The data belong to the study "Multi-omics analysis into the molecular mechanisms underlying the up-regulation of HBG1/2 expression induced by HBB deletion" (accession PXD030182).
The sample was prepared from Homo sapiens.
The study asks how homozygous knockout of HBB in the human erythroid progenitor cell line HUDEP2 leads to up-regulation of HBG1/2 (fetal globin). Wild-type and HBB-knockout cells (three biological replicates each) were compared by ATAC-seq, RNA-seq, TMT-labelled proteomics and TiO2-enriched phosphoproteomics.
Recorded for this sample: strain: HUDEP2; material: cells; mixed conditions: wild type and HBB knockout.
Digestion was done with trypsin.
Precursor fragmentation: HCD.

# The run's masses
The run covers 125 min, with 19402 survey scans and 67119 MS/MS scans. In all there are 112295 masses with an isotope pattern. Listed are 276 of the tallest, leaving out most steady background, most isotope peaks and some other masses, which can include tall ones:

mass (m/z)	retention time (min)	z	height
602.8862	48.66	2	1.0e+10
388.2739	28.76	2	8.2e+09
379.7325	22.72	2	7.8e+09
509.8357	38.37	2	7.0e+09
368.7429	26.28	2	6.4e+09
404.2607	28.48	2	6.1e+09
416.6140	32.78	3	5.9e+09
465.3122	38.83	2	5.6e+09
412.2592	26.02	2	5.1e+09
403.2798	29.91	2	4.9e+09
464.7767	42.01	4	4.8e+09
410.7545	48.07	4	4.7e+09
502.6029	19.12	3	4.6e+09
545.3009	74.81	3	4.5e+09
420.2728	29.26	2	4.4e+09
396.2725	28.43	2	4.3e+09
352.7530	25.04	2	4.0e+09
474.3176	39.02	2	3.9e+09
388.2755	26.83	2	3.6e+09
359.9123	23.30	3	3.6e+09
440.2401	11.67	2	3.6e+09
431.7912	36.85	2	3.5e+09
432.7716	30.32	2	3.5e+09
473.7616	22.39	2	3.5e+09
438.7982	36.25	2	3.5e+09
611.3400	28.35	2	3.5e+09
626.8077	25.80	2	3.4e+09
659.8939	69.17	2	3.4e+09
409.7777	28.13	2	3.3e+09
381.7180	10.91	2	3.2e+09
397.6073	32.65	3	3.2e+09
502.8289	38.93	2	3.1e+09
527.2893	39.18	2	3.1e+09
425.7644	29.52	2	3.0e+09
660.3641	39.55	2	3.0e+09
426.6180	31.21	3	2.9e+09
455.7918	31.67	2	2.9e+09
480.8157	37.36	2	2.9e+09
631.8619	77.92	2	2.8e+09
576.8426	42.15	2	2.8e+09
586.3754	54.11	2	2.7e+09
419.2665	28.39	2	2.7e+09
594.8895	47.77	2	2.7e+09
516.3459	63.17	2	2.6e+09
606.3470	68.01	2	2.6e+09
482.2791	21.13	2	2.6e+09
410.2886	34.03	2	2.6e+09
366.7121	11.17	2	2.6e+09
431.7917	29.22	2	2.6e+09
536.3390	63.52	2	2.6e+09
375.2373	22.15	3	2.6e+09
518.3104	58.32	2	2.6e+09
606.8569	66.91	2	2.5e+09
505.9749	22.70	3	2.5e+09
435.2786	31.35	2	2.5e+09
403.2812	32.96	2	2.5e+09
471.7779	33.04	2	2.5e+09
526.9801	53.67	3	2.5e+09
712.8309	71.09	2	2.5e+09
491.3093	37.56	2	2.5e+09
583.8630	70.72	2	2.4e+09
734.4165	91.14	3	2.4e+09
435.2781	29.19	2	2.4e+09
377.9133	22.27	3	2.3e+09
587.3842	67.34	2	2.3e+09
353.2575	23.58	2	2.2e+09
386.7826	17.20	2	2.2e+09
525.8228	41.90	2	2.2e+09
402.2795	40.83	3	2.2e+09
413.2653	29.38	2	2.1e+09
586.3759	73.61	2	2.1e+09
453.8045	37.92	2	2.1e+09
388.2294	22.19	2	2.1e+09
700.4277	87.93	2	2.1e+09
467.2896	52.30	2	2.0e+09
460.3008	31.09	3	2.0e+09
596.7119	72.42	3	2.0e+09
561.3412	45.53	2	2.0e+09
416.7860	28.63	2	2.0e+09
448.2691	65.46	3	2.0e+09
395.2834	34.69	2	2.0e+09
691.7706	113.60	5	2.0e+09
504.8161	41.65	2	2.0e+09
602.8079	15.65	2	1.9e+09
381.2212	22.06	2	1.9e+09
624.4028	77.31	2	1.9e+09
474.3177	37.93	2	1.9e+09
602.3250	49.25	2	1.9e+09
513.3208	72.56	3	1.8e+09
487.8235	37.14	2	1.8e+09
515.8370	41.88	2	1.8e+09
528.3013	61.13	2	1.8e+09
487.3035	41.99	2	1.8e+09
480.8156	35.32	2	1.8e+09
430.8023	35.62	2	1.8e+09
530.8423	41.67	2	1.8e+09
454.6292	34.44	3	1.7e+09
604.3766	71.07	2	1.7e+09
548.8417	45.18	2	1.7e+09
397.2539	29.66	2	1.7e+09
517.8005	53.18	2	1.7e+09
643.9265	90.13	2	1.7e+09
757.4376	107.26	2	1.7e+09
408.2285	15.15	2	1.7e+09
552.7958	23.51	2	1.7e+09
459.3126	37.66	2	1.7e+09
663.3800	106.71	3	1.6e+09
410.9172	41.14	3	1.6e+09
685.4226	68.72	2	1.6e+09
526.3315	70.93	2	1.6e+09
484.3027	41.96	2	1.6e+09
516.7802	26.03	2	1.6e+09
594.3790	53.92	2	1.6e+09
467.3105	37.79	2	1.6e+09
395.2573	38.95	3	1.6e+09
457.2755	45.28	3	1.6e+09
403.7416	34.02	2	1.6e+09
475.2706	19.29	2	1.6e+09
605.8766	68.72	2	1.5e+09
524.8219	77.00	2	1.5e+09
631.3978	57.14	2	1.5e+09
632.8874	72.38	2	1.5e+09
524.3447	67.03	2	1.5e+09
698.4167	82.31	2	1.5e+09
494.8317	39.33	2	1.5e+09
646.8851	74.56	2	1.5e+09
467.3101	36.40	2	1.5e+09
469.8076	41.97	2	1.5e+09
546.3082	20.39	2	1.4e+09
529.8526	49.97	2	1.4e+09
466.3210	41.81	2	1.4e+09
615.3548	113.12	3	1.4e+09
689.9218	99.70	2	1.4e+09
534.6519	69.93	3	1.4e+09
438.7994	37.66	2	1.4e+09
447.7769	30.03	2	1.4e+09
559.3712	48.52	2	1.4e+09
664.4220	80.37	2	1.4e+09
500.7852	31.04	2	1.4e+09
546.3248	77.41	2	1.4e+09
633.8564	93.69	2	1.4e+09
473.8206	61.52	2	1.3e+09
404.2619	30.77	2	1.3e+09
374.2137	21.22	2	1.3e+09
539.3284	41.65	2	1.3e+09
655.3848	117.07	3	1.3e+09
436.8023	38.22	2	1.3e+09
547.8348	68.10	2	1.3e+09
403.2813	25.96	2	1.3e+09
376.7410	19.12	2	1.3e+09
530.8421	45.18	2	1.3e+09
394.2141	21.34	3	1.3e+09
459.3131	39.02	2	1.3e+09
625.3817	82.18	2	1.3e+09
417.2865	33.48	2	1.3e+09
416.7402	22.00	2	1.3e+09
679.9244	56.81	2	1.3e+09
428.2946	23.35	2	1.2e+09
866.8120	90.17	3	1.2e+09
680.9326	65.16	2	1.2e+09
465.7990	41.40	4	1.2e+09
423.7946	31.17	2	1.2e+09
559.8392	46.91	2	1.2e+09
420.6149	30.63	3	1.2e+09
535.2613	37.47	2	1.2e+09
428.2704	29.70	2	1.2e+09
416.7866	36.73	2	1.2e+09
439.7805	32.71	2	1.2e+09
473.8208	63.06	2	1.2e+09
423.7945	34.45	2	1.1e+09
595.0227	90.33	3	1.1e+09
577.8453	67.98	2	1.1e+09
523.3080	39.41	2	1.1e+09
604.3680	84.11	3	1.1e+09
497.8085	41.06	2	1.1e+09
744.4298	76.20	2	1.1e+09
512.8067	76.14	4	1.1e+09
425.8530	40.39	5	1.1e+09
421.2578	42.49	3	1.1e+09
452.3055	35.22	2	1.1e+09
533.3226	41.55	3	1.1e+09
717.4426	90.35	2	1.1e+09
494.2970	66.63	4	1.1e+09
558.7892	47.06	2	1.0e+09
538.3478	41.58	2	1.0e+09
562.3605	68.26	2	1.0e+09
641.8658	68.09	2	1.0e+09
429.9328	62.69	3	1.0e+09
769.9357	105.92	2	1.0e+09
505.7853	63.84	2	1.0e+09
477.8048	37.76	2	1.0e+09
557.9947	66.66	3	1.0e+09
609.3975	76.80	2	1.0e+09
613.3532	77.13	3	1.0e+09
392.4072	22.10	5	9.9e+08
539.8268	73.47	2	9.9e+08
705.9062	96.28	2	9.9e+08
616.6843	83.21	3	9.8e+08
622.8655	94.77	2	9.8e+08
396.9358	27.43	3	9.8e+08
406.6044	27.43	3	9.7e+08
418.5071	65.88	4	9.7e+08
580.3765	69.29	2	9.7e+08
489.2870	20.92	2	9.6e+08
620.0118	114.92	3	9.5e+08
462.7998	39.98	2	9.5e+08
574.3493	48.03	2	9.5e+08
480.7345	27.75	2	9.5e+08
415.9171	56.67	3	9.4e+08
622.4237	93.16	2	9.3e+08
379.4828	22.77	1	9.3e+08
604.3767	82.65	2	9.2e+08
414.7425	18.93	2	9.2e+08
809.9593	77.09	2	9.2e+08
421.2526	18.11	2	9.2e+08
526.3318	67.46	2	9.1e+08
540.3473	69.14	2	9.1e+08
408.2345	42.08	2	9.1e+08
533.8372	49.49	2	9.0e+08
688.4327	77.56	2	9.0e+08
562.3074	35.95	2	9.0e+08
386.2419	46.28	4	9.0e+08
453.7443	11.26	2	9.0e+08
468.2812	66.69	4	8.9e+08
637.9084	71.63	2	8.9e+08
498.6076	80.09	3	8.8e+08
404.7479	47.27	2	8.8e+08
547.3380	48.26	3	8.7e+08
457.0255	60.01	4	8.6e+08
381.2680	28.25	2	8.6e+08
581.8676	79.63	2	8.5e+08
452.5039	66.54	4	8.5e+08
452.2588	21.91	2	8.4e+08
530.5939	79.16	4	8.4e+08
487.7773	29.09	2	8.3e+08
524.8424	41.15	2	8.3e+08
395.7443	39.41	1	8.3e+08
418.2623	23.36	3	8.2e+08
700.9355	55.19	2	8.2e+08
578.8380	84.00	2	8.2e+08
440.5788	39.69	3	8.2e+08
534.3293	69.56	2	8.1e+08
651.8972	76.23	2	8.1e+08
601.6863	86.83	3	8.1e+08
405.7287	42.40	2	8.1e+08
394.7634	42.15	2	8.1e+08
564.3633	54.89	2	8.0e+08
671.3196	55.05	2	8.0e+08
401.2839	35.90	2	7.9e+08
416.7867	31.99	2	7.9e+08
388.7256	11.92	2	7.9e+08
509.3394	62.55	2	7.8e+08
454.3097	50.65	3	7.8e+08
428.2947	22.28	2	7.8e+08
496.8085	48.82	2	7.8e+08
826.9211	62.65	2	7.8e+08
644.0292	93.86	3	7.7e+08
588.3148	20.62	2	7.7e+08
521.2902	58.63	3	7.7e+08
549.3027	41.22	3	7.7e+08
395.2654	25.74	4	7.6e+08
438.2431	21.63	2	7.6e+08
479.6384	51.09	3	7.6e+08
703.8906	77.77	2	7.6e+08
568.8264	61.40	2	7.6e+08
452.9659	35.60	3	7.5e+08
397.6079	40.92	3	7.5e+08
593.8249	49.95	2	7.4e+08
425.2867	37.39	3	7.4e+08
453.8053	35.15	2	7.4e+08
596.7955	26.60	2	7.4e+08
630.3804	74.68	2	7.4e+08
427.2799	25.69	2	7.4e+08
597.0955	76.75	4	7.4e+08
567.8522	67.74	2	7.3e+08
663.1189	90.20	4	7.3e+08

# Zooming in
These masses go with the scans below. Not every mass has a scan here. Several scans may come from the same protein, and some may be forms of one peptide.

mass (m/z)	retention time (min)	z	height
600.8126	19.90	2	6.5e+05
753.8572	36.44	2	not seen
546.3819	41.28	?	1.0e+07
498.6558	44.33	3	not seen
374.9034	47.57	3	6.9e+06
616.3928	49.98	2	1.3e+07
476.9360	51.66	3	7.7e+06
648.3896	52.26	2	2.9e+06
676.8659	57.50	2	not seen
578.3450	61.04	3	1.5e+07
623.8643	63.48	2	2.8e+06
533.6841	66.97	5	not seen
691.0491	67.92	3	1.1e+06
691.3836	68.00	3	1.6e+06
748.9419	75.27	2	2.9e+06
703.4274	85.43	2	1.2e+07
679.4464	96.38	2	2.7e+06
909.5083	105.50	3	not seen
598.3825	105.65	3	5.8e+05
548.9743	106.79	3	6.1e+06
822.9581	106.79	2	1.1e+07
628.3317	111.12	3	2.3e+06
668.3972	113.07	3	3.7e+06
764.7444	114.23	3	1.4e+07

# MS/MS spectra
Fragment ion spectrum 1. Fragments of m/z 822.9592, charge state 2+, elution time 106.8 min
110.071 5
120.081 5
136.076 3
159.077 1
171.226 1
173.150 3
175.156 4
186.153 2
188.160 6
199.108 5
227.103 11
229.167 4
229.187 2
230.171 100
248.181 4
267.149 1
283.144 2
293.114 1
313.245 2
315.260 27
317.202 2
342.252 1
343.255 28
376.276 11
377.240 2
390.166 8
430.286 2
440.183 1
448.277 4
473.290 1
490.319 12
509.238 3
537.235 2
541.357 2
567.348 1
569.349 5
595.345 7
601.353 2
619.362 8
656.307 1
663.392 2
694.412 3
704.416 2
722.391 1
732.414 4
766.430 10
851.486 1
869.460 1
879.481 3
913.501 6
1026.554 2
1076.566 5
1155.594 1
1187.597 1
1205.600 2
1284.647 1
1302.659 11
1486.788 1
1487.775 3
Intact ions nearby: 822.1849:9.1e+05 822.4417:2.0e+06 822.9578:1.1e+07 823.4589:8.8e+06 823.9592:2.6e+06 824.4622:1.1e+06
Plausible peptides:
#1 (+229.16)-LPEYFFENK(+229.16) (confidence 0.99)
Fragment annotation: 120.081 [imm(F)]; 136.076 [imm(Y)]; 199.108 [int. PE-CO]; 227.103 [int. PE]; 230.171 [whole tag]; 293.114 [int. EY]; 315.260 [a1]; 343.255 [b1]; 376.276 [y1]; 390.166 [int. PEY]; 440.183 [int. EYF]; 473.290 [y2-NH3]; 490.319 [y2]; 537.235 [int. PEYF]; 541.357 [a3]; 569.349 [b3]; 601.353 [y3-H2O]; 619.362 [y3]; 704.416 [a4]; 732.414 [b4]; 766.430 [y4]; 851.486 [a5]; 879.481 [b5]; 913.501 [y5]; 1026.554 [b6]; 1076.566 [y6]; 1155.594 [b7]; 1187.597 [y7-H2O]; 1205.600 [y7]; 1284.647 [y8-H2O]; 1302.659 [y8]

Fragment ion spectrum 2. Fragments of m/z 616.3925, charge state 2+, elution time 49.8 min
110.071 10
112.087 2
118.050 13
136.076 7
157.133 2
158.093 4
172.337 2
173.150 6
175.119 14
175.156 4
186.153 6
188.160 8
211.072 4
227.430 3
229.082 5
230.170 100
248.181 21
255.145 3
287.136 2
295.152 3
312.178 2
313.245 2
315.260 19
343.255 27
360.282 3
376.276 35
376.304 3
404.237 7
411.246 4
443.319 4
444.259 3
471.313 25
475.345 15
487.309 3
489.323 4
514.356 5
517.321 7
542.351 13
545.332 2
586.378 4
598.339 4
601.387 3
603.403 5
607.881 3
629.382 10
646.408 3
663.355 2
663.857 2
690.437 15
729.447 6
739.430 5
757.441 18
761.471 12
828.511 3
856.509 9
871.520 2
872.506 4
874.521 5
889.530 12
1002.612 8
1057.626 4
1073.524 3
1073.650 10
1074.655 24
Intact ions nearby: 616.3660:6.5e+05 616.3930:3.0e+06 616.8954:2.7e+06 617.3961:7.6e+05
Plausible peptides:
#1 (+229.16)-LQASQVK(+229.16) (confidence 0.99)
Fragment annotation: 230.170 [whole tag]; 287.136 [int. QAS]; 315.260 [a1]; 343.255 [b1]; 376.276 [y1]; 443.319 [a2]; 471.313 [b2]; 475.345 [y2]; 514.356 [a3]; 542.351 [b3]; 586.378 [y3-NH3]; 601.387 [a4]; 603.403 [y3]; 607.881 [precursor-NH3(2+)]; 629.382 [b4]; 690.437 [y4]; 729.447 [a5]; 739.430 [b5-H2O]; 757.441 [b5]; 761.471 [y5]; 828.511 [a6]; 856.509 [b6]; 871.520 [y6-H2O]; 872.506 [y6-NH3]; 889.530 [y6]

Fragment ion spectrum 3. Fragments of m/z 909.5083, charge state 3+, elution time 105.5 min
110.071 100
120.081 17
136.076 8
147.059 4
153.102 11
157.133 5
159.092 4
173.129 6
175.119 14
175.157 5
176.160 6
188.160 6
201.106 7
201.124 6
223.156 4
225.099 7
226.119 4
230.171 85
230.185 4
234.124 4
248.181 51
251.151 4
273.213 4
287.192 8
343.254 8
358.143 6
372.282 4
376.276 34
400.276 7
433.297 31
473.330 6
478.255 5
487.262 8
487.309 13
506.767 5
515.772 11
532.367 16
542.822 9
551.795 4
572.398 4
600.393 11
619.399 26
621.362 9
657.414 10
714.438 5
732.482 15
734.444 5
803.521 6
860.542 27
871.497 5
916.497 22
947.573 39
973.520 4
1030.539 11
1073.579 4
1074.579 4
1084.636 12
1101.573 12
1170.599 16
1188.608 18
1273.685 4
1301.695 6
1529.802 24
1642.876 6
Plausible peptides:
#1 (+229.16)-GLSLGGSDGGASILDLHSGALSVGK(+229.16) (confidence 0.99)
Fragment annotation: 110.071 [imm(H)]; 173.129 [int. LS-CO]; 201.124 [int. LS]; 223.156 [int. LH-CO]; 225.099 [int. HS]; 230.171 [whole tag]; 251.151 [int. LH]; 287.192 [b1]; 372.282 [a2]; 376.276 [y1]; 400.276 [b2]; 433.297 [y2]; 487.309 [b3]; 532.367 [y3]; 542.822 [y9(2+)]; 572.398 [a4]; 600.393 [b4]; 619.399 [y4]; 657.414 [b5]; 714.438 [b6]; 732.482 [y5]; 803.521 [y6]; 860.542 [y7]; 916.497 [b8]; 947.573 [y8]; 973.520 [b9]; 1030.539 [b10]; 1073.579 [a11]; 1074.579 [a11 M+1]; 1084.636 [y9]; 1101.573 [b11]; 1170.599 [b12-H2O]; 1188.608 [b12]; 1301.695 [b13]; 1529.802 [b15]; 1642.876 [b16]

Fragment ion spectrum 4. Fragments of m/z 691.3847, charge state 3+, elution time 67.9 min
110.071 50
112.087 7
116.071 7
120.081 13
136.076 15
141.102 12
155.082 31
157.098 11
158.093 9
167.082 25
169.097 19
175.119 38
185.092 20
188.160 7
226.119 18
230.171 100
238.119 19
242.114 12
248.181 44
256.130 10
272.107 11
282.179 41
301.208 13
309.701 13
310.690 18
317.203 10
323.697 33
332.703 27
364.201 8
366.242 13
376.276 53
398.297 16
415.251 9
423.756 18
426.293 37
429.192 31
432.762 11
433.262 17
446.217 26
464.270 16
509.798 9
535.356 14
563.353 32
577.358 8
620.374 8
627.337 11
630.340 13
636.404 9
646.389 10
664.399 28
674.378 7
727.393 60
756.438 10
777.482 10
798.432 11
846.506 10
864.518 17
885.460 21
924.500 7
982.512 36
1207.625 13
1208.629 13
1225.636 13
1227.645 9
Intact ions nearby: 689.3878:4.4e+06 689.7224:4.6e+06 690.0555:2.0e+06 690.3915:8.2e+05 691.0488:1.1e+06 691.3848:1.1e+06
Plausible peptides:
#1 [+229.1629]-PVHTLSPGAPSAPALPC[+71.0371]R with an M+1 precursor (confidence 0.90)
Fragment annotation: 110.071 [imm(H)]; 112.087 [imm(R-NH3)]; 141.102 [int. AP-CO]; 155.082 [int. PG]; 157.098 [int. SP-CO]; 158.093 [y1-NH3]; 167.082 [int. SP-H2O]; 169.097 [int. AP]; 175.119 [y1]; 185.092 [int. SP]; 226.119 [int. PGA]; 230.171 [whole tag]; 238.119 [int. APS-H2O]; 242.114 [int. SPG]; 256.130 [int. APS]; 272.107 [int. PC[+71.0371]]; 282.179 [b3(2+)]; 323.697 [b4-H2O(2+)]; 332.703 [b4(2+)]; 364.201 [y6(2+)]; 398.297 [a2]; 423.756 [b6-H2O(2+)]; 426.293 [b2]; 429.192 [y3-NH3]; 432.762 [b6(2+)]; 433.262 [b6(2+) M+1]; 446.217 [y3]; 509.798 [b8(2+)]; 535.356 [a3]; 563.353 [b3]; 630.340 [y5]; 636.404 [a4]; 646.389 [b4-H2O]; 664.399 [b4]; 727.393 [y6]; 777.482 [b5]; 798.432 [y7]; 846.506 [b6-H2O]; 864.518 [b6]; 885.460 [y8]; 982.512 [y9]; 1207.625 [y12]; 1208.629 [y12 M+1]

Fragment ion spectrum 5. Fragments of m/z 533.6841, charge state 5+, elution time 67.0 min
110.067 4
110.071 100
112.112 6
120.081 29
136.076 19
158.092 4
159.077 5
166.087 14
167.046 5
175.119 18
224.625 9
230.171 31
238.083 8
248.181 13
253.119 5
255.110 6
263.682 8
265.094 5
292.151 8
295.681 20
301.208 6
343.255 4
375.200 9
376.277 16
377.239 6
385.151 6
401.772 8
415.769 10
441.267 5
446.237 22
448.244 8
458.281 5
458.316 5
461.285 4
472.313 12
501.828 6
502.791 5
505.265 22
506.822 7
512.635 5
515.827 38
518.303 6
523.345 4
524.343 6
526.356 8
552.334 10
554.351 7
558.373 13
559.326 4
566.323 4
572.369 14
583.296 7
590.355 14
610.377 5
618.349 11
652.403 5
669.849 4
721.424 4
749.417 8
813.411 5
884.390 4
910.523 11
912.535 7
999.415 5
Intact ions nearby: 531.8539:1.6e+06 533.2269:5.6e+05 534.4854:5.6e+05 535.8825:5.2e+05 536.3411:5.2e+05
Plausible peptides:
#1 (+229.16)-K(+229.16)GWLSLHTGNLDGEDHAAER (confidence 0.99)
Fragment annotation: 110.071 [imm(H)]; 158.092 [y1-NH3]; 159.077 [int. TG]; 175.119 [y1]; 230.171 [whole tag]; 292.151 [y5(2+)]; 375.200 [y3]; 415.769 [b3(2+)]; 446.237 [y4]; 461.285 [b8(3+)]; 472.313 [b4(2+)]; 506.822 [b5-H2O(2+)]; 515.827 [b5(2+)]; 518.303 [b10(3+)]; 572.369 [b6(2+)]; 583.296 [y5]; 884.390 [y8]; 910.523 [b13-H2O(2+)]; 999.415 [y9]

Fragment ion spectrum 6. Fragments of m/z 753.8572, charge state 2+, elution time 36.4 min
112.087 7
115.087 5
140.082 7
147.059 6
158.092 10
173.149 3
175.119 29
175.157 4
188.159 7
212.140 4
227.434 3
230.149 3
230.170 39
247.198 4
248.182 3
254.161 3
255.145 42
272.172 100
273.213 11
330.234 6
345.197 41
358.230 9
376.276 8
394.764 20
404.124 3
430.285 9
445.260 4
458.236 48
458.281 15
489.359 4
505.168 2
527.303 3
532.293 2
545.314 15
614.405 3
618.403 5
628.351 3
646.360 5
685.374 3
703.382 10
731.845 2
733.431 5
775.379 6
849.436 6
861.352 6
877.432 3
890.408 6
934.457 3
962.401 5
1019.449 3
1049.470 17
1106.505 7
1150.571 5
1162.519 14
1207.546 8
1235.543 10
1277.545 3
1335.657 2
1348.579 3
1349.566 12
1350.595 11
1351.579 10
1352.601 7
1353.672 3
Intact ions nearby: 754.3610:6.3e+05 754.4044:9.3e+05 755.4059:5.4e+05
Plausible peptides:
#1 [+229.1629]-DLSTGC[+71.0371]GDGEPR (confidence 0.90)
Fragment annotation: 112.087 [imm(R-NH3)]; 158.092 [y1-NH3]; 175.119 [y1]; 230.170 [whole tag]; 254.161 [y2-H2O]; 255.145 [y2-NH3]; 272.172 [y2]; 345.197 [b1]; 404.124 [int. GC[+71.0371]GD]; 430.285 [a2]; 458.236 [y4]; 458.281 [b2]; 527.303 [b3-H2O]; 545.314 [b3]; 628.351 [b4-H2O]; 646.360 [b4]; 685.374 [b5-H2O]; 703.382 [b5]; 849.436 [a6]; 861.352 [y8]; 877.432 [b6]; 934.457 [b7]; 962.401 [y9]; 1049.470 [b8]; 1106.505 [b9]; 1162.519 [y11]; 1207.546 [a10]; 1235.543 [b10]

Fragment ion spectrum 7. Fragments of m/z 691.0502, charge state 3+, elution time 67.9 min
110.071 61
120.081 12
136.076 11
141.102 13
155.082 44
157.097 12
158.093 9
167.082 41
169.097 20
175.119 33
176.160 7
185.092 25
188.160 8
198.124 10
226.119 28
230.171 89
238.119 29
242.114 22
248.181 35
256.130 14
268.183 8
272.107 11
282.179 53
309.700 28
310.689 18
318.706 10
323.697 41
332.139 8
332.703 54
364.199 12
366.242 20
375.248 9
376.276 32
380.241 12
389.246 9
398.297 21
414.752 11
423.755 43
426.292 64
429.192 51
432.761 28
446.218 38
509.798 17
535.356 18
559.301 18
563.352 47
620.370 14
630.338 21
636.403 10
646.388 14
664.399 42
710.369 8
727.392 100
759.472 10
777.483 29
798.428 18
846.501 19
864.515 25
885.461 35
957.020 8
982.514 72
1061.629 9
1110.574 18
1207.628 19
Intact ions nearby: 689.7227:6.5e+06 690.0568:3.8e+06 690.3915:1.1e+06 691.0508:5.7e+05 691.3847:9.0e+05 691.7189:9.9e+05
Plausible peptides:
#1 [+229.1629]-PVHTLSPGAPSAPALPC[+71.0371]R (confidence 0.90)
Fragment annotation: 110.071 [imm(H)]; 141.102 [int. AP-CO]; 155.082 [int. PG]; 157.097 [int. SP-CO]; 158.093 [y1-NH3]; 167.082 [int. SP-H2O]; 169.097 [int. AP]; 175.119 [y1]; 185.092 [int. SP]; 226.119 [int. PGA]; 230.171 [whole tag]; 238.119 [int. APS-H2O]; 242.114 [int. SPG]; 256.130 [int. APS]; 272.107 [int. PC[+71.0371]]; 282.179 [b3(2+)]; 323.697 [b4-H2O(2+)]; 332.139 [y2-NH3]; 332.703 [b4(2+)]; 364.199 [y6(2+)]; 380.241 [b5-H2O(2+)]; 389.246 [b5(2+)]; 398.297 [a2]; 423.755 [b6-H2O(2+)]; 426.292 [b2]; 429.192 [y3-NH3]; 432.761 [b6(2+)]; 446.218 [y3]; 509.798 [b8(2+)]; 535.356 [a3]; 559.301 [y4]; 563.352 [b3]; 630.338 [y5]; 636.403 [a4]; 646.388 [b4-H2O]; 664.399 [b4]; 710.369 [y6-NH3]; 727.392 [y6]; 759.472 [b5-H2O]; 777.483 [b5]; 798.428 [y7]; 846.501 [b6-H2O]; 864.515 [b6]; 885.461 [y8]; 982.514 [y9]; 1110.574 [y11]; 1207.628 [y12]

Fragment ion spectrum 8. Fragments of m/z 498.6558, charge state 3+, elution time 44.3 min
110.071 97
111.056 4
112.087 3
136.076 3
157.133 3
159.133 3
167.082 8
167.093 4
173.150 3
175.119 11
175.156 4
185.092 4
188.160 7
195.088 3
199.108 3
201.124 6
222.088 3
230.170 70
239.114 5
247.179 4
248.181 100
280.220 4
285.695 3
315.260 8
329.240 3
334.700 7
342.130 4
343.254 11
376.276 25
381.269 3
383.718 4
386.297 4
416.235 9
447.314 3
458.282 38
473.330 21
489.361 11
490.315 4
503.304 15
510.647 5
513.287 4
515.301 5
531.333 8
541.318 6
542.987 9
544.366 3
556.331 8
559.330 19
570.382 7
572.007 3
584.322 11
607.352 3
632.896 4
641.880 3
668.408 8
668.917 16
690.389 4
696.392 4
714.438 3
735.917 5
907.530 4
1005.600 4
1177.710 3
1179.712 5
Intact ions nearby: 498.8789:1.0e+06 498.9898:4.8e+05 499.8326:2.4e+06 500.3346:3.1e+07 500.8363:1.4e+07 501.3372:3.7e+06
Plausible peptides:
#1 (+229.16)-K(+229.16)TTTDLK(+229.16) (confidence 0.90)
Fragment annotation: 230.170 [whole tag]; 376.276 [y1]; 489.361 [y2]; 503.304 [b5(2+)]; 907.530 [y6]; 1005.600 [b5]

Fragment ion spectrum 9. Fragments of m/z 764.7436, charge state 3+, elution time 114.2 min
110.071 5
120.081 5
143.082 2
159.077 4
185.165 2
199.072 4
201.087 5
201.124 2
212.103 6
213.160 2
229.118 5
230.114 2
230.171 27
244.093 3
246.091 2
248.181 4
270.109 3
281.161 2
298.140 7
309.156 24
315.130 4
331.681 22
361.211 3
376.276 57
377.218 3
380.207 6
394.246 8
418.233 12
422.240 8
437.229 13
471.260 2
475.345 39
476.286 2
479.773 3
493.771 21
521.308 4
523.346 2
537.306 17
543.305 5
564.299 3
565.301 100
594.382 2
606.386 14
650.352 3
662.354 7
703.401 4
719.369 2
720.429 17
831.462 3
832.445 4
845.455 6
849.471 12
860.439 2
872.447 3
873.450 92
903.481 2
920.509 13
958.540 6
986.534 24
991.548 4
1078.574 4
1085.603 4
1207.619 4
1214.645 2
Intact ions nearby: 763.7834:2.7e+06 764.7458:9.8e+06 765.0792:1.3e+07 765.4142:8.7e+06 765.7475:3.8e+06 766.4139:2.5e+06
Plausible peptides:
#1 (+229.16)-MGFPPNIVESAAENMVK(+229.16) (confidence 0.99)
Fragment annotation: 120.081 [imm(F)]; 143.082 [int. AA]; 159.077 [int. SA]; 185.165 [int. IV-CO]; 201.087 [int. AE]; 201.124 [int. VE-CO]; 212.103 [int. PN]; 213.160 [int. IV]; 229.118 [int. VE]; 230.114 [int. SAA]; 230.171 [whole tag]; 244.093 [int. EN]; 246.091 [int. NM]; 309.156 [int. PPN]; 315.130 [int. AEN]; 361.211 [b1]; 376.276 [y1]; 418.233 [b2]; 422.240 [int. PPNI]; 475.345 [y2]; 521.308 [int. PPNIV]; 537.306 [a3]; 565.301 [b3]; 606.386 [y3]; 650.352 [int. PPNIVE]; 662.354 [b4]; 703.401 [y4-NH3]; 720.429 [y4]; 831.462 [y5-H2O]; 832.445 [y5-NH3]; 845.455 [a6]; 849.471 [y5]; 873.450 [b6]; 903.481 [y6-NH3]; 920.509 [y6]; 958.540 [a7]; 986.534 [b7]; 991.548 [y7]; 1078.574 [y8]; 1085.603 [b8]; 1207.619 [y9]; 1214.645 [b9]

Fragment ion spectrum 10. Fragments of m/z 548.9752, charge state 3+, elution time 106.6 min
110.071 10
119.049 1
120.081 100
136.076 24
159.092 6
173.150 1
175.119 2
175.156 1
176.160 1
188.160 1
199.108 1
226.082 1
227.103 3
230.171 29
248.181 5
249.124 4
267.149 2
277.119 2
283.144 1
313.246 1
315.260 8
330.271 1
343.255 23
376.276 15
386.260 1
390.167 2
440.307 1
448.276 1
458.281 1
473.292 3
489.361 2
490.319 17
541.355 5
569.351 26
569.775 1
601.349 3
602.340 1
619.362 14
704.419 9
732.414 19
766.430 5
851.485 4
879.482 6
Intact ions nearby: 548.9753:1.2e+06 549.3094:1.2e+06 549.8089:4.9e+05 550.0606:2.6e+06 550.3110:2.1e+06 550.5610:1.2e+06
Same neutral mass as scan 1, in a different charge state and at about the same time. Shared peaks include that scan's b1, b3, b4, b5, y1, y2, y3 and y4.
Plausible peptides:
#1 (+229.16)-LPEYFFENK(+229.16) (confidence 0.99)
Fragment annotation: 120.081 [imm(F)]; 136.076 [imm(Y)]; 199.108 [int. PE-CO]; 227.103 [int. PE]; 230.171 [whole tag]; 249.124 [int. FE-CO]; 277.119 [int. FE]; 315.260 [a1]; 343.255 [b1]; 376.276 [y1]; 390.167 [int. PEY]; 440.307 [b2]; 473.292 [y2-NH3]; 490.319 [y2]; 541.355 [a3]; 569.351 [b3]; 601.349 [y3-H2O]; 602.340 [y3-NH3]; 619.362 [y3]; 704.419 [a4]; 732.414 [b4]; 766.430 [y4]; 851.485 [a5]; 879.482 [b5]

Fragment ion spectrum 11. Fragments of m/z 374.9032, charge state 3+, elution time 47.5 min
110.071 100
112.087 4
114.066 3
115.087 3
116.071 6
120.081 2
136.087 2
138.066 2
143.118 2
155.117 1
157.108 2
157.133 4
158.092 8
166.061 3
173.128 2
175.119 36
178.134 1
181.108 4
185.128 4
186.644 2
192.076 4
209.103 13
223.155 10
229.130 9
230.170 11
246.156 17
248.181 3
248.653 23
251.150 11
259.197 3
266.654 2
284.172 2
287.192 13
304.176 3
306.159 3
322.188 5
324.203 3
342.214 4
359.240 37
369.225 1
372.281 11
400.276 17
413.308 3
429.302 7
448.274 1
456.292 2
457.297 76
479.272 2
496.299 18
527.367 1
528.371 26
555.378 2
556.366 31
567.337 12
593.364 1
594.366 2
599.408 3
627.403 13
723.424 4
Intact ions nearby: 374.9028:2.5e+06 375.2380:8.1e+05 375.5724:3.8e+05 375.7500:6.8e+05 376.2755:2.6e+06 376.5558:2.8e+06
Plausible peptides:
#1 (+229.16)-GLGVAHLAR (confidence 0.99)
Fragment annotation: 110.071 [imm(H)]; 112.087 [imm(R-NH3)]; 157.108 [y1-H2O]; 157.133 [int. LA-CO]; 158.092 [y1-NH3]; 175.119 [y1]; 181.108 [int. AH-CO]; 185.128 [int. LA]; 209.103 [int. AH]; 223.155 [int. HL-CO]; 229.130 [y2-NH3]; 230.170 [whole tag]; 246.156 [y2]; 248.653 [y4(2+)]; 251.150 [int. HL]; 259.197 [a1]; 284.172 [y5(2+)]; 287.192 [b1]; 322.188 [int. AHL]; 342.214 [y3-NH3]; 359.240 [y3]; 369.225 [precursor-NH3(3+)]; 372.281 [a2]; 400.276 [b2]; 429.302 [a3]; 457.297 [b3]; 479.272 [y4-NH3]; 496.299 [y4]; 528.371 [a4]; 556.366 [b4]; 567.337 [y5]; 599.408 [a5]; 627.403 [b5]; 723.424 [y7]

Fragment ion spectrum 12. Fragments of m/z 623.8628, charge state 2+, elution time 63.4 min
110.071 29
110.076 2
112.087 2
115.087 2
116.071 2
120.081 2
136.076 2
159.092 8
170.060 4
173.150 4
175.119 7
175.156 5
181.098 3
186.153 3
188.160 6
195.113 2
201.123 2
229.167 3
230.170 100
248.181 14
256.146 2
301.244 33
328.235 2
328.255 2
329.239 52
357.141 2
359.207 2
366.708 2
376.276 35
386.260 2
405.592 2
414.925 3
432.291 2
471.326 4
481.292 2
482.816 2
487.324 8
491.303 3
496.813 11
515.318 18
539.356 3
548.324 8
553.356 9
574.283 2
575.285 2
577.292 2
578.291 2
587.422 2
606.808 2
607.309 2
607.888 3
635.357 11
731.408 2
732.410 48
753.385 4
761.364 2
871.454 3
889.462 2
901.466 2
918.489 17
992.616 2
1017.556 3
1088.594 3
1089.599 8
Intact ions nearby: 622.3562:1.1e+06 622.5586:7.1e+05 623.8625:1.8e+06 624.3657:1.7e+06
Plausible peptides:
#1 (+229.16)-VWPSGDK(+229.16) (confidence 0.99)
Fragment annotation: 159.092 [imm(W)]; 230.170 [whole tag]; 301.244 [a1]; 329.239 [b1]; 357.141 [int. PSGD]; 366.708 [y5(2+)]; 376.276 [y1]; 487.324 [a2]; 491.303 [y2]; 515.318 [b2]; 548.324 [y3]; 635.357 [y4]; 732.410 [y5]; 871.454 [b6]; 901.466 [y6-NH3]; 918.489 [y6]

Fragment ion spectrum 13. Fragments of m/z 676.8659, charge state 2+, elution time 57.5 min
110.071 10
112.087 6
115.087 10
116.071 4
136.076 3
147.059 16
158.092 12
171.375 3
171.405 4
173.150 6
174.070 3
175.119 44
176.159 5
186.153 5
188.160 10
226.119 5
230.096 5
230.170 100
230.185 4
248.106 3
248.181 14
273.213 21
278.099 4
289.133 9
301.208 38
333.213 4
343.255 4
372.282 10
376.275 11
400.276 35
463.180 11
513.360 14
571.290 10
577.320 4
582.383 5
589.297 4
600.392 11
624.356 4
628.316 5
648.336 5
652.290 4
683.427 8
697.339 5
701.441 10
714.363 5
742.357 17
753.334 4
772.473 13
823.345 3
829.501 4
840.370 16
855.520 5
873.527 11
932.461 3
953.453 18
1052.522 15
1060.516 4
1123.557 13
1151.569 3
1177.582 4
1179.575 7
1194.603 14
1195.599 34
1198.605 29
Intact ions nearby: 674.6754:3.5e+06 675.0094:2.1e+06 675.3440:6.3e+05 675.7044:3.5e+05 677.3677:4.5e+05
Plausible peptides:
#1 [+229.1629]-AVISTATC[+71.0371]MR (confidence 0.90)
Fragment annotation: 112.087 [imm(R-NH3)]; 158.092 [y1-NH3]; 175.119 [y1]; 230.170 [whole tag]; 273.213 [a1]; 289.133 [y2-NH3]; 301.208 [b1]; 372.282 [a2]; 400.276 [b2]; 463.180 [y3-NH3]; 513.360 [b3]; 582.383 [b4-H2O]; 600.392 [b4]; 652.290 [y5]; 683.427 [b5-H2O]; 701.441 [b5]; 753.334 [y6]; 772.473 [b6]; 823.345 [y7-NH3]; 840.370 [y7]; 855.520 [b7-H2O]; 873.527 [b7]; 953.453 [y8]; 1052.522 [y9]

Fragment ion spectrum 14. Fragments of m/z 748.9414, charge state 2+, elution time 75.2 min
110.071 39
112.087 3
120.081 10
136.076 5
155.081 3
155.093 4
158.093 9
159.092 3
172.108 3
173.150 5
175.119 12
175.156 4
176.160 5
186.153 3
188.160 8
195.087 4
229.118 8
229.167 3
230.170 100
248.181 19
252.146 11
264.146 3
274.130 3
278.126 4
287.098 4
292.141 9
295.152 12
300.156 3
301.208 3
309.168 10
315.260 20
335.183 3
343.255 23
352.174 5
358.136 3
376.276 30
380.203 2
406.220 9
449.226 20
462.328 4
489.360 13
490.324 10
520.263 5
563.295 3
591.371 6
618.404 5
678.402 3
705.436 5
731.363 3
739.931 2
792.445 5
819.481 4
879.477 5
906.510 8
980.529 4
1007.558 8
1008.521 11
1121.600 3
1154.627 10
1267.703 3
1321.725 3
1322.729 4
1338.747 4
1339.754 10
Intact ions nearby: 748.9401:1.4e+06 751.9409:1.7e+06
Plausible peptides:
#1 (+229.16)-IFTSNSEIK(+229.16) (confidence 0.99)
Fragment annotation: 120.081 [imm(F)]; 230.170 [whole tag]; 315.260 [a1]; 343.255 [b1]; 376.276 [y1]; 462.328 [a2]; 489.360 [y2]; 490.324 [b2]; 591.371 [b3]; 618.404 [y3]; 678.402 [b4]; 705.436 [y4]; 739.931 [precursor-H2O(2+)]; 792.445 [b5]; 819.481 [y5]; 879.477 [b6]; 906.510 [y6]; 980.529 [a7]; 1007.558 [y7]; 1008.521 [b7]; 1121.600 [b8]; 1154.627 [y8]

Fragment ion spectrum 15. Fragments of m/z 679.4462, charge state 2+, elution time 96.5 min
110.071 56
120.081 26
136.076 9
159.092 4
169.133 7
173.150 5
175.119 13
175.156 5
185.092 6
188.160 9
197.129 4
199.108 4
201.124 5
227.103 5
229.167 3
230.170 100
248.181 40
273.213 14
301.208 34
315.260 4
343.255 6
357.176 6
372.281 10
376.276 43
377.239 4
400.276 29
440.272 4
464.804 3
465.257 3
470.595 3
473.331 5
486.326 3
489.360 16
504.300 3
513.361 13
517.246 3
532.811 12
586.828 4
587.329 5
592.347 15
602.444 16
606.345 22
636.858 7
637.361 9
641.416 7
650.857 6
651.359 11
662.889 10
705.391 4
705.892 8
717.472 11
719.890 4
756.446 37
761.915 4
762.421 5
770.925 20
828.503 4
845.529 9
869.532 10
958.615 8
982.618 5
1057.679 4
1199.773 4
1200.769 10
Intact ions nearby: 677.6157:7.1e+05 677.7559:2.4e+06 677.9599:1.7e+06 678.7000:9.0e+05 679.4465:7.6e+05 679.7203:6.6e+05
Plausible peptides:
#1 (+229.16)-AVLQDIIK(+229.16) (confidence 0.99)
Fragment annotation: 230.170 [whole tag]; 273.213 [a1]; 301.208 [b1]; 357.176 [int. LQD]; 372.281 [a2]; 376.276 [y1]; 400.276 [b2]; 489.360 [y2]; 513.361 [b3]; 602.444 [y3]; 641.416 [b4]; 717.472 [y4]; 756.446 [b5]; 828.503 [y5-NH3]; 845.529 [y5]; 869.532 [b6]; 958.615 [y6]; 982.618 [b7]; 1057.679 [y7]

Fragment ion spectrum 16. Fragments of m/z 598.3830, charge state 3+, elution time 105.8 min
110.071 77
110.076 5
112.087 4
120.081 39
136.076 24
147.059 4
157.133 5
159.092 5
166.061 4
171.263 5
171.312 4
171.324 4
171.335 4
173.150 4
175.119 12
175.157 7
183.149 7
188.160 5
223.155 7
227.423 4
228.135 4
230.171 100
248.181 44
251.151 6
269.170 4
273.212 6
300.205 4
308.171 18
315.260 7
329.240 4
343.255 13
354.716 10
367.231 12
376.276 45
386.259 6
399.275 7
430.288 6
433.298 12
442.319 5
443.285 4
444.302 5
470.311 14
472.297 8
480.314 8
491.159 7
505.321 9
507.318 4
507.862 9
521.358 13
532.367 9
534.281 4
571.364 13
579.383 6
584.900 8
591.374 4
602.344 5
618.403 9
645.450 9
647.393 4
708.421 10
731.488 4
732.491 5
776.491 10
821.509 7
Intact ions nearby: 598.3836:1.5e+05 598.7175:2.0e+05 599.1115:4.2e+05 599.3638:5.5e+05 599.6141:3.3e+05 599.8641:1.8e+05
Plausible peptides:
#1 (+229.16)-HIVELQIILEK(+229.16) (confidence 0.99)
Fragment annotation: 110.071 [imm(H)]; 230.171 [whole tag]; 354.716 [b4(2+)]; 367.231 [b1]; 376.276 [y1]; 480.314 [b2]; 505.321 [y2]; 579.383 [b3]; 618.403 [y3]; 708.421 [b4]; 731.488 [y4]; 821.509 [b5]

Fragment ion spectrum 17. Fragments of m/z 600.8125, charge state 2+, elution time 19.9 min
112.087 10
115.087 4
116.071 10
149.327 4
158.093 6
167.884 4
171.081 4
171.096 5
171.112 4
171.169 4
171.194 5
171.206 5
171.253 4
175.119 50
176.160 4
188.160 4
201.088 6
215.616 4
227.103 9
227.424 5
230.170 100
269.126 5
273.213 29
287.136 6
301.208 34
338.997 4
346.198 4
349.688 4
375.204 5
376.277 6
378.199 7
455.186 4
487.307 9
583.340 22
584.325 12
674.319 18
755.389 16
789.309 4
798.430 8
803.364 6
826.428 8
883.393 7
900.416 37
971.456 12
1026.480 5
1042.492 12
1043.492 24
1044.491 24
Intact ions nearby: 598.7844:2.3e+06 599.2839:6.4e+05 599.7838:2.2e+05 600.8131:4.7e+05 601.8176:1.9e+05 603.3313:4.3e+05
Plausible peptides:
#1 (+229.16)-APEGNGAAER (confidence 0.99)
Fragment annotation: 112.087 [imm(R-NH3)]; 158.093 [y1-NH3]; 175.119 [y1]; 201.088 [int. AE]; 227.103 [int. PE]; 230.170 [whole tag]; 273.213 [a1]; 287.136 [y2-NH3]; 301.208 [b1]; 455.186 [int. PEGNG]; 584.325 [b4]; 674.319 [y7]; 755.389 [b6]; 798.430 [a7]; 803.364 [y8]; 826.428 [b7]; 883.393 [y9-NH3]; 900.416 [y9]

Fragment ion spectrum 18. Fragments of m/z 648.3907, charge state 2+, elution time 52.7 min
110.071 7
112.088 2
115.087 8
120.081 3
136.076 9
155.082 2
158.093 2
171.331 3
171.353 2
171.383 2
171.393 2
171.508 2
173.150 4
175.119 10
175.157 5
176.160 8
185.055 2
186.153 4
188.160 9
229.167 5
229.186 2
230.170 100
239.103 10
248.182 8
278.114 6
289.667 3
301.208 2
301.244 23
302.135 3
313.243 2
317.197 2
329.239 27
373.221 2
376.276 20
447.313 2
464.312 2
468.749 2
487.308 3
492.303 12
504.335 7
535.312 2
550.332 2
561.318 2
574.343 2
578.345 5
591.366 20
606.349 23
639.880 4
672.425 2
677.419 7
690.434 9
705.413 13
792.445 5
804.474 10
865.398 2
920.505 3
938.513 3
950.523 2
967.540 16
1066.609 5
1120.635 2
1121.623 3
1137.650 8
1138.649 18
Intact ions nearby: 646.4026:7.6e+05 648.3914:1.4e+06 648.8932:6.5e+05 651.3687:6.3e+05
Plausible peptides:
#1 (+229.16)-VYNVSQK(+229.16) (confidence 0.99)
Fragment annotation: 136.076 [imm(Y)]; 230.170 [whole tag]; 278.114 [int. YN]; 301.244 [a1]; 329.239 [b1]; 376.276 [y1]; 464.312 [a2]; 487.308 [y2-NH3]; 492.303 [b2]; 504.335 [y2]; 574.343 [y3-NH3]; 578.345 [a3]; 591.366 [y3]; 606.349 [b3]; 639.880 [precursor-NH3(2+)]; 672.425 [y4-H2O]; 677.419 [a4]; 690.434 [y4]; 705.413 [b4]; 792.445 [b5]; 804.474 [y5]; 920.505 [b6]; 950.523 [y6-NH3]; 967.540 [y6]

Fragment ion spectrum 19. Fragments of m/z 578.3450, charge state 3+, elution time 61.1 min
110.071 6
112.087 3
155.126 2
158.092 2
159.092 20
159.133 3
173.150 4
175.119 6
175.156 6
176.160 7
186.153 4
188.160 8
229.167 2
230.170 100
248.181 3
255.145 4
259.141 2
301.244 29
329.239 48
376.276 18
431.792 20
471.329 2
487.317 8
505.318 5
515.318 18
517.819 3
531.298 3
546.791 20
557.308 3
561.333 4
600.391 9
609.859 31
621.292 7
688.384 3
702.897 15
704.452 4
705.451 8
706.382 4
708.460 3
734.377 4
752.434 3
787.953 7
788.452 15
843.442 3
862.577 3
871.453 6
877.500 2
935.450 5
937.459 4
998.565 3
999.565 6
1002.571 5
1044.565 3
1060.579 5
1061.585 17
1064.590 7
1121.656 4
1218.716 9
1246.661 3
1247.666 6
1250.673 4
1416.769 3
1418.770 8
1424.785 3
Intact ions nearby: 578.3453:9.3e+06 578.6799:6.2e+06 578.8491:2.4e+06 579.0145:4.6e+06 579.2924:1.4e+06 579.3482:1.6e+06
Against scan 12, this peptide measures about 486.30 Da heavier. Recurring here: scan 12's b1, b2, b6 and y1. Moved by the same mass, divided by the ion's charge: that scan's y4 to 1121.656 (y6 here), y5 to 1218.716 (y7 here), y5(2+) to 609.859 (y7(2+) here).
Plausible peptides:
#1 (+229.16)-VWPSGDK(+229.16)EK(+229.16) (confidence 0.99)
Fragment annotation: 159.092 [imm(W)]; 230.170 [whole tag]; 301.244 [a1]; 329.239 [b1]; 376.276 [y1]; 431.792 [y3(2+)]; 505.318 [y2]; 515.318 [b2]; 517.819 [y5(2+)]; 561.333 [y6(2+)]; 609.859 [y7(2+)]; 702.897 [y8(2+)]; 843.442 [int. PSGDK(+229.16)E]; 862.577 [y3]; 871.453 [b6]; 1121.656 [y6]; 1218.716 [y7]

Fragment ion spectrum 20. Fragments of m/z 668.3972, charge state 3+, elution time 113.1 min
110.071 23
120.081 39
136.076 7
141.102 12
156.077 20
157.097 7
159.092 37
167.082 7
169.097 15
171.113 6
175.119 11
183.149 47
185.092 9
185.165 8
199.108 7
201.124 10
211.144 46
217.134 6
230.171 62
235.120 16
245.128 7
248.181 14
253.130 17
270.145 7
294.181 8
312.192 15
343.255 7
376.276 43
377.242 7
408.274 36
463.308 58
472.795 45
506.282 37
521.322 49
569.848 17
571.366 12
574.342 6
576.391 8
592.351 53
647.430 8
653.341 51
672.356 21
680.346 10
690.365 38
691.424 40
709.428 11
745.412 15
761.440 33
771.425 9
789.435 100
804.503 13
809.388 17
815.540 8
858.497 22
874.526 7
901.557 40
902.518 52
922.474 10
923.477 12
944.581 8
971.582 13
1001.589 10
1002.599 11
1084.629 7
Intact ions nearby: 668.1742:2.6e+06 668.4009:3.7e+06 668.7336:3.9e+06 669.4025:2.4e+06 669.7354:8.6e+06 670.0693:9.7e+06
Plausible peptides:
#1 (+229.16)-FEPSVIVTPLVESK(+229.16) (confidence 0.99)
Fragment annotation: 120.081 [imm(F)]; 157.097 [int. PS-CO]; 167.082 [int. PS-H2O]; 171.113 [int. TP-CO]; 183.149 [int. PL-CO]; 185.092 [int. PS]; 199.108 [int. TP]; 201.124 [int. VT]; 211.144 [int. PL]; 230.171 [whole tag]; 294.181 [int. TPL-H2O]; 312.192 [int. TPL]; 376.276 [y1]; 377.242 [b1]; 463.308 [y2]; 506.282 [b2]; 574.342 [y3-H2O]; 592.351 [y3]; 672.356 [b4-H2O]; 690.365 [b4]; 691.424 [y4]; 761.440 [a5]; 771.425 [b5-H2O]; 789.435 [b5]; 804.503 [y5]; 874.526 [a6]; 901.557 [y6]; 902.518 [b6]; 1001.589 [b7]; 1002.599 [y7]; 1084.629 [b8-H2O]

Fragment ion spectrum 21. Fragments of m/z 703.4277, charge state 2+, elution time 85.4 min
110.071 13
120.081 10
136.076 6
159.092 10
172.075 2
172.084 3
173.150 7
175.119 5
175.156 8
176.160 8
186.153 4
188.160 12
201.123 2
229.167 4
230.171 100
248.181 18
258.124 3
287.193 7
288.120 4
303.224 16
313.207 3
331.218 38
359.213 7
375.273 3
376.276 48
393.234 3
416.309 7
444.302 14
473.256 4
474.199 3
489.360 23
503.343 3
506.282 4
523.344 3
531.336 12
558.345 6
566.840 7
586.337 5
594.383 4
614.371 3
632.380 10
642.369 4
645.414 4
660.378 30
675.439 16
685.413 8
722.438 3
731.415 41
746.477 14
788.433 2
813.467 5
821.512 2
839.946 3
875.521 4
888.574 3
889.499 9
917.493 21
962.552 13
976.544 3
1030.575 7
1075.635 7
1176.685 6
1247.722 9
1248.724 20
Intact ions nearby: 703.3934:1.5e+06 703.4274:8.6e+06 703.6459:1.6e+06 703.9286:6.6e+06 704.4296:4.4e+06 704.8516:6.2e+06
Plausible peptides:
#1 (+229.16)-TISEAWIK(+229.16) (confidence 0.99)
Fragment annotation: 159.092 [imm(W)]; 201.123 [int. IS]; 230.171 [whole tag]; 258.124 [int. AW]; 288.120 [int. SEA]; 303.224 [a1]; 331.218 [b1]; 376.276 [y1]; 416.309 [a2]; 444.302 [b2]; 474.199 [int. SEAW]; 489.360 [y2]; 503.343 [a3]; 531.336 [b3]; 632.380 [a4]; 642.369 [b4-H2O]; 660.378 [b4]; 675.439 [y3]; 731.415 [b5]; 746.477 [y4]; 875.521 [y5]; 889.499 [a6]; 917.493 [b6]; 962.552 [y6]; 1030.575 [b7]; 1075.635 [y7]

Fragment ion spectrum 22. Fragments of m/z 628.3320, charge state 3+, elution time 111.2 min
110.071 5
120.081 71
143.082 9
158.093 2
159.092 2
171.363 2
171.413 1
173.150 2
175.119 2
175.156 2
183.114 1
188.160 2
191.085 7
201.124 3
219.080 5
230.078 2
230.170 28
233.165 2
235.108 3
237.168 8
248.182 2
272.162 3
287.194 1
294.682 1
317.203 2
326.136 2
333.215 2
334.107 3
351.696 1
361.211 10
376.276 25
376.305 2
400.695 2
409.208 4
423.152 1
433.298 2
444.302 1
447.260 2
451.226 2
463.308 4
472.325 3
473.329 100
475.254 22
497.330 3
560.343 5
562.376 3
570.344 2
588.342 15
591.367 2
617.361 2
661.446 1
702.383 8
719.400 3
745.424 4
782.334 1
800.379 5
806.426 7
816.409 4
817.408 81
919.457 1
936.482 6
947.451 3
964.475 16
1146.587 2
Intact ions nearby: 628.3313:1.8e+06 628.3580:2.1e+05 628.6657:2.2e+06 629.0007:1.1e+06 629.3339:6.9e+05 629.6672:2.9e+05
Plausible peptides:
#1 (+229.16)-MNLNDFISMDPK(+229.16) (confidence 0.99)
Fragment annotation: 120.081 [imm(F)]; 183.114 [int. IS-H2O]; 191.085 [int. SM-CO]; 201.124 [int. IS]; 219.080 [int. SM]; 230.078 [int. ND]; 230.170 [whole tag]; 237.168 [y2(2+)]; 294.682 [y3(2+)]; 333.215 [a1]; 334.107 [int. SMD]; 361.211 [b1]; 376.276 [y1]; 447.260 [a2]; 473.329 [y2]; 475.254 [b2]; 560.343 [a3]; 570.344 [y3-H2O]; 588.342 [b3]; 702.383 [b4]; 719.400 [y4]; 800.379 [b5-NH3]; 806.426 [y5]; 817.408 [b5]; 936.482 [a6]; 947.451 [b6-NH3]; 964.475 [b6]; 1146.587 [b8-H2O]

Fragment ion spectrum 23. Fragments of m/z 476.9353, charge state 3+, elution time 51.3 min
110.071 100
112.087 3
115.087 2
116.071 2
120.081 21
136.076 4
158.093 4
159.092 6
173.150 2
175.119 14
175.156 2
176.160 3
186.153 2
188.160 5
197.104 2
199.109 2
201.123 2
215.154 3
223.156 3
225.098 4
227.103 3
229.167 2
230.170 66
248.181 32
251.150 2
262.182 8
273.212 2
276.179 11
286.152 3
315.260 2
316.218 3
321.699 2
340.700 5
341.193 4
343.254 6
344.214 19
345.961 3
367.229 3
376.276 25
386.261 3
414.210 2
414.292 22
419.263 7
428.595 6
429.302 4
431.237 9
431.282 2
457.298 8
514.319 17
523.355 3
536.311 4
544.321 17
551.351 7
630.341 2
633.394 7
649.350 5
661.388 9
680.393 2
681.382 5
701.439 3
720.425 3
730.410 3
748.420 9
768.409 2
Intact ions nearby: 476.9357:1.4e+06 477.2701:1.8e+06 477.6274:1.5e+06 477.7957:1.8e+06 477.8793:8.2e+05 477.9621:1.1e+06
Plausible peptides:
#1 (+229.16)-NIGFSHLQQR (confidence 0.99)
Fragment annotation: 110.071 [imm(H)]; 112.087 [imm(R-NH3)]; 120.081 [imm(F)]; 158.093 [y1-NH3]; 175.119 [y1]; 197.104 [int. SH-CO]; 223.156 [int. HL-CO]; 225.098 [int. SH]; 230.170 [whole tag]; 251.150 [int. HL]; 286.152 [y2-NH3]; 316.218 [a1]; 341.193 [y5(2+)]; 344.214 [b1]; 414.210 [y3-NH3]; 429.302 [a2]; 431.237 [y3]; 457.298 [b2]; 514.319 [b3]; 544.321 [y4]; 633.394 [a4]; 661.388 [b4]; 681.382 [y5]; 720.425 [a5]; 730.410 [b5-H2O]; 748.420 [b5]; 768.409 [y6]

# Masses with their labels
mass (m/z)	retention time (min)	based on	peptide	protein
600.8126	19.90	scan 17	(+229.16)-APEGNGAAER	OGFOD3
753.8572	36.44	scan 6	[+229.1629]-DLSTGC[+71.0371]GDGEPR	CASP8AP2
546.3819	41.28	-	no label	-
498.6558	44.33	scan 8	(+229.16)-K(+229.16)TTTDLK(+229.16)	CASP8AP2
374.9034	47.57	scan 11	(+229.16)-GLGVAHLAR	FAM110A
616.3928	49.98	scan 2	(+229.16)-LQASQVK(+229.16)	FANCD2
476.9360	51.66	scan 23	(+229.16)-NIGFSHLQQR	FANCD2
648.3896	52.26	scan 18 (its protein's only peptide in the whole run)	(+229.16)-VYNVSQK(+229.16)	CPTP (rests on one peptide)
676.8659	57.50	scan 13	[+229.1629]-AVISTATC[+71.0371]MR	NCSTN
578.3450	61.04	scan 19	(+229.16)-VWPSGDK(+229.16)EK(+229.16)	FANCD2
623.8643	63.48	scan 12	(+229.16)-VWPSGDK(+229.16)	FANCD2
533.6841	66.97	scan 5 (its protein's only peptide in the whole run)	(+229.16)-K(+229.16)GWLSLHTGNLDGEDHAAER	MRPS24 (rests on one peptide)
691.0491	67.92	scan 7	[+229.1629]-PVHTLSPGAPSAPALPC[+71.0371]R	FAM110A
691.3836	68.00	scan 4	[+229.1629]-PVHTLSPGAPSAPALPC[+71.0371]R with an M+1 precursor	FAM110A
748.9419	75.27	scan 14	(+229.16)-IFTSNSEIK(+229.16)	METTL25
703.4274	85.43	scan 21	(+229.16)-TISEAWIK(+229.16)	FANCD2
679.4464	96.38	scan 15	(+229.16)-AVLQDIIK(+229.16)	METTL25
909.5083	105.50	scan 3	(+229.16)-GLSLGGSDGGASILDLHSGALSVGK(+229.16)	OGFOD3
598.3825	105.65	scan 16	(+229.16)-HIVELQIILEK(+229.16)	FANCD2
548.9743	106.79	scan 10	(+229.16)-LPEYFFENK(+229.16)	FANCD2
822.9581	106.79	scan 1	(+229.16)-LPEYFFENK(+229.16)	FANCD2
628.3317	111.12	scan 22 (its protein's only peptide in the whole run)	(+229.16)-MNLNDFISMDPK(+229.16)	NTAQ1 (rests on one peptide)
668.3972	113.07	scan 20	(+229.16)-FEPSVIVTPLVESK(+229.16)	CASP8AP2
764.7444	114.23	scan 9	(+229.16)-MGFPPNIVESAAENMVK(+229.16)	SUCLA2

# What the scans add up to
- Scans 1, 2, 10, 12, 16, 19, 21 and 23: 7 peptides of Fanconi anemia group D2 protein (FANCD2, Q9BXW9). These scans cover residues 157-165, 316-322, 359-366, 818-828, 998-1007 and 1166-1174 of its 1451 residues.
- Scans 3 and 17: 2 peptides of 2-oxoglutarate and iron-dependent oxygenase domain-containing protein 3 (OGFOD3, Q6PK18). These scans cover residues 11-20 and 132-156 of its 319 residues.
- Scans 4, 7 and 11: 2 peptides of Protein FAM110A (FAM110A, Q9BQ89). These scans cover residues 2-19 and 218-226 of its 295 residues.
- Scans 6, 8 and 20: 3 peptides of CASP8-associated protein 2 (CASP8AP2, Q9UKL3). These scans cover residues 265-276, 506-512 and 786-799 of its 1982 residues.
- Scans 14 and 15: 2 peptides of Probable methyltransferase-like protein 25 (METTL25, Q8N6Q8). These scans cover residues 397-405 and 478-485 of its 603 residues.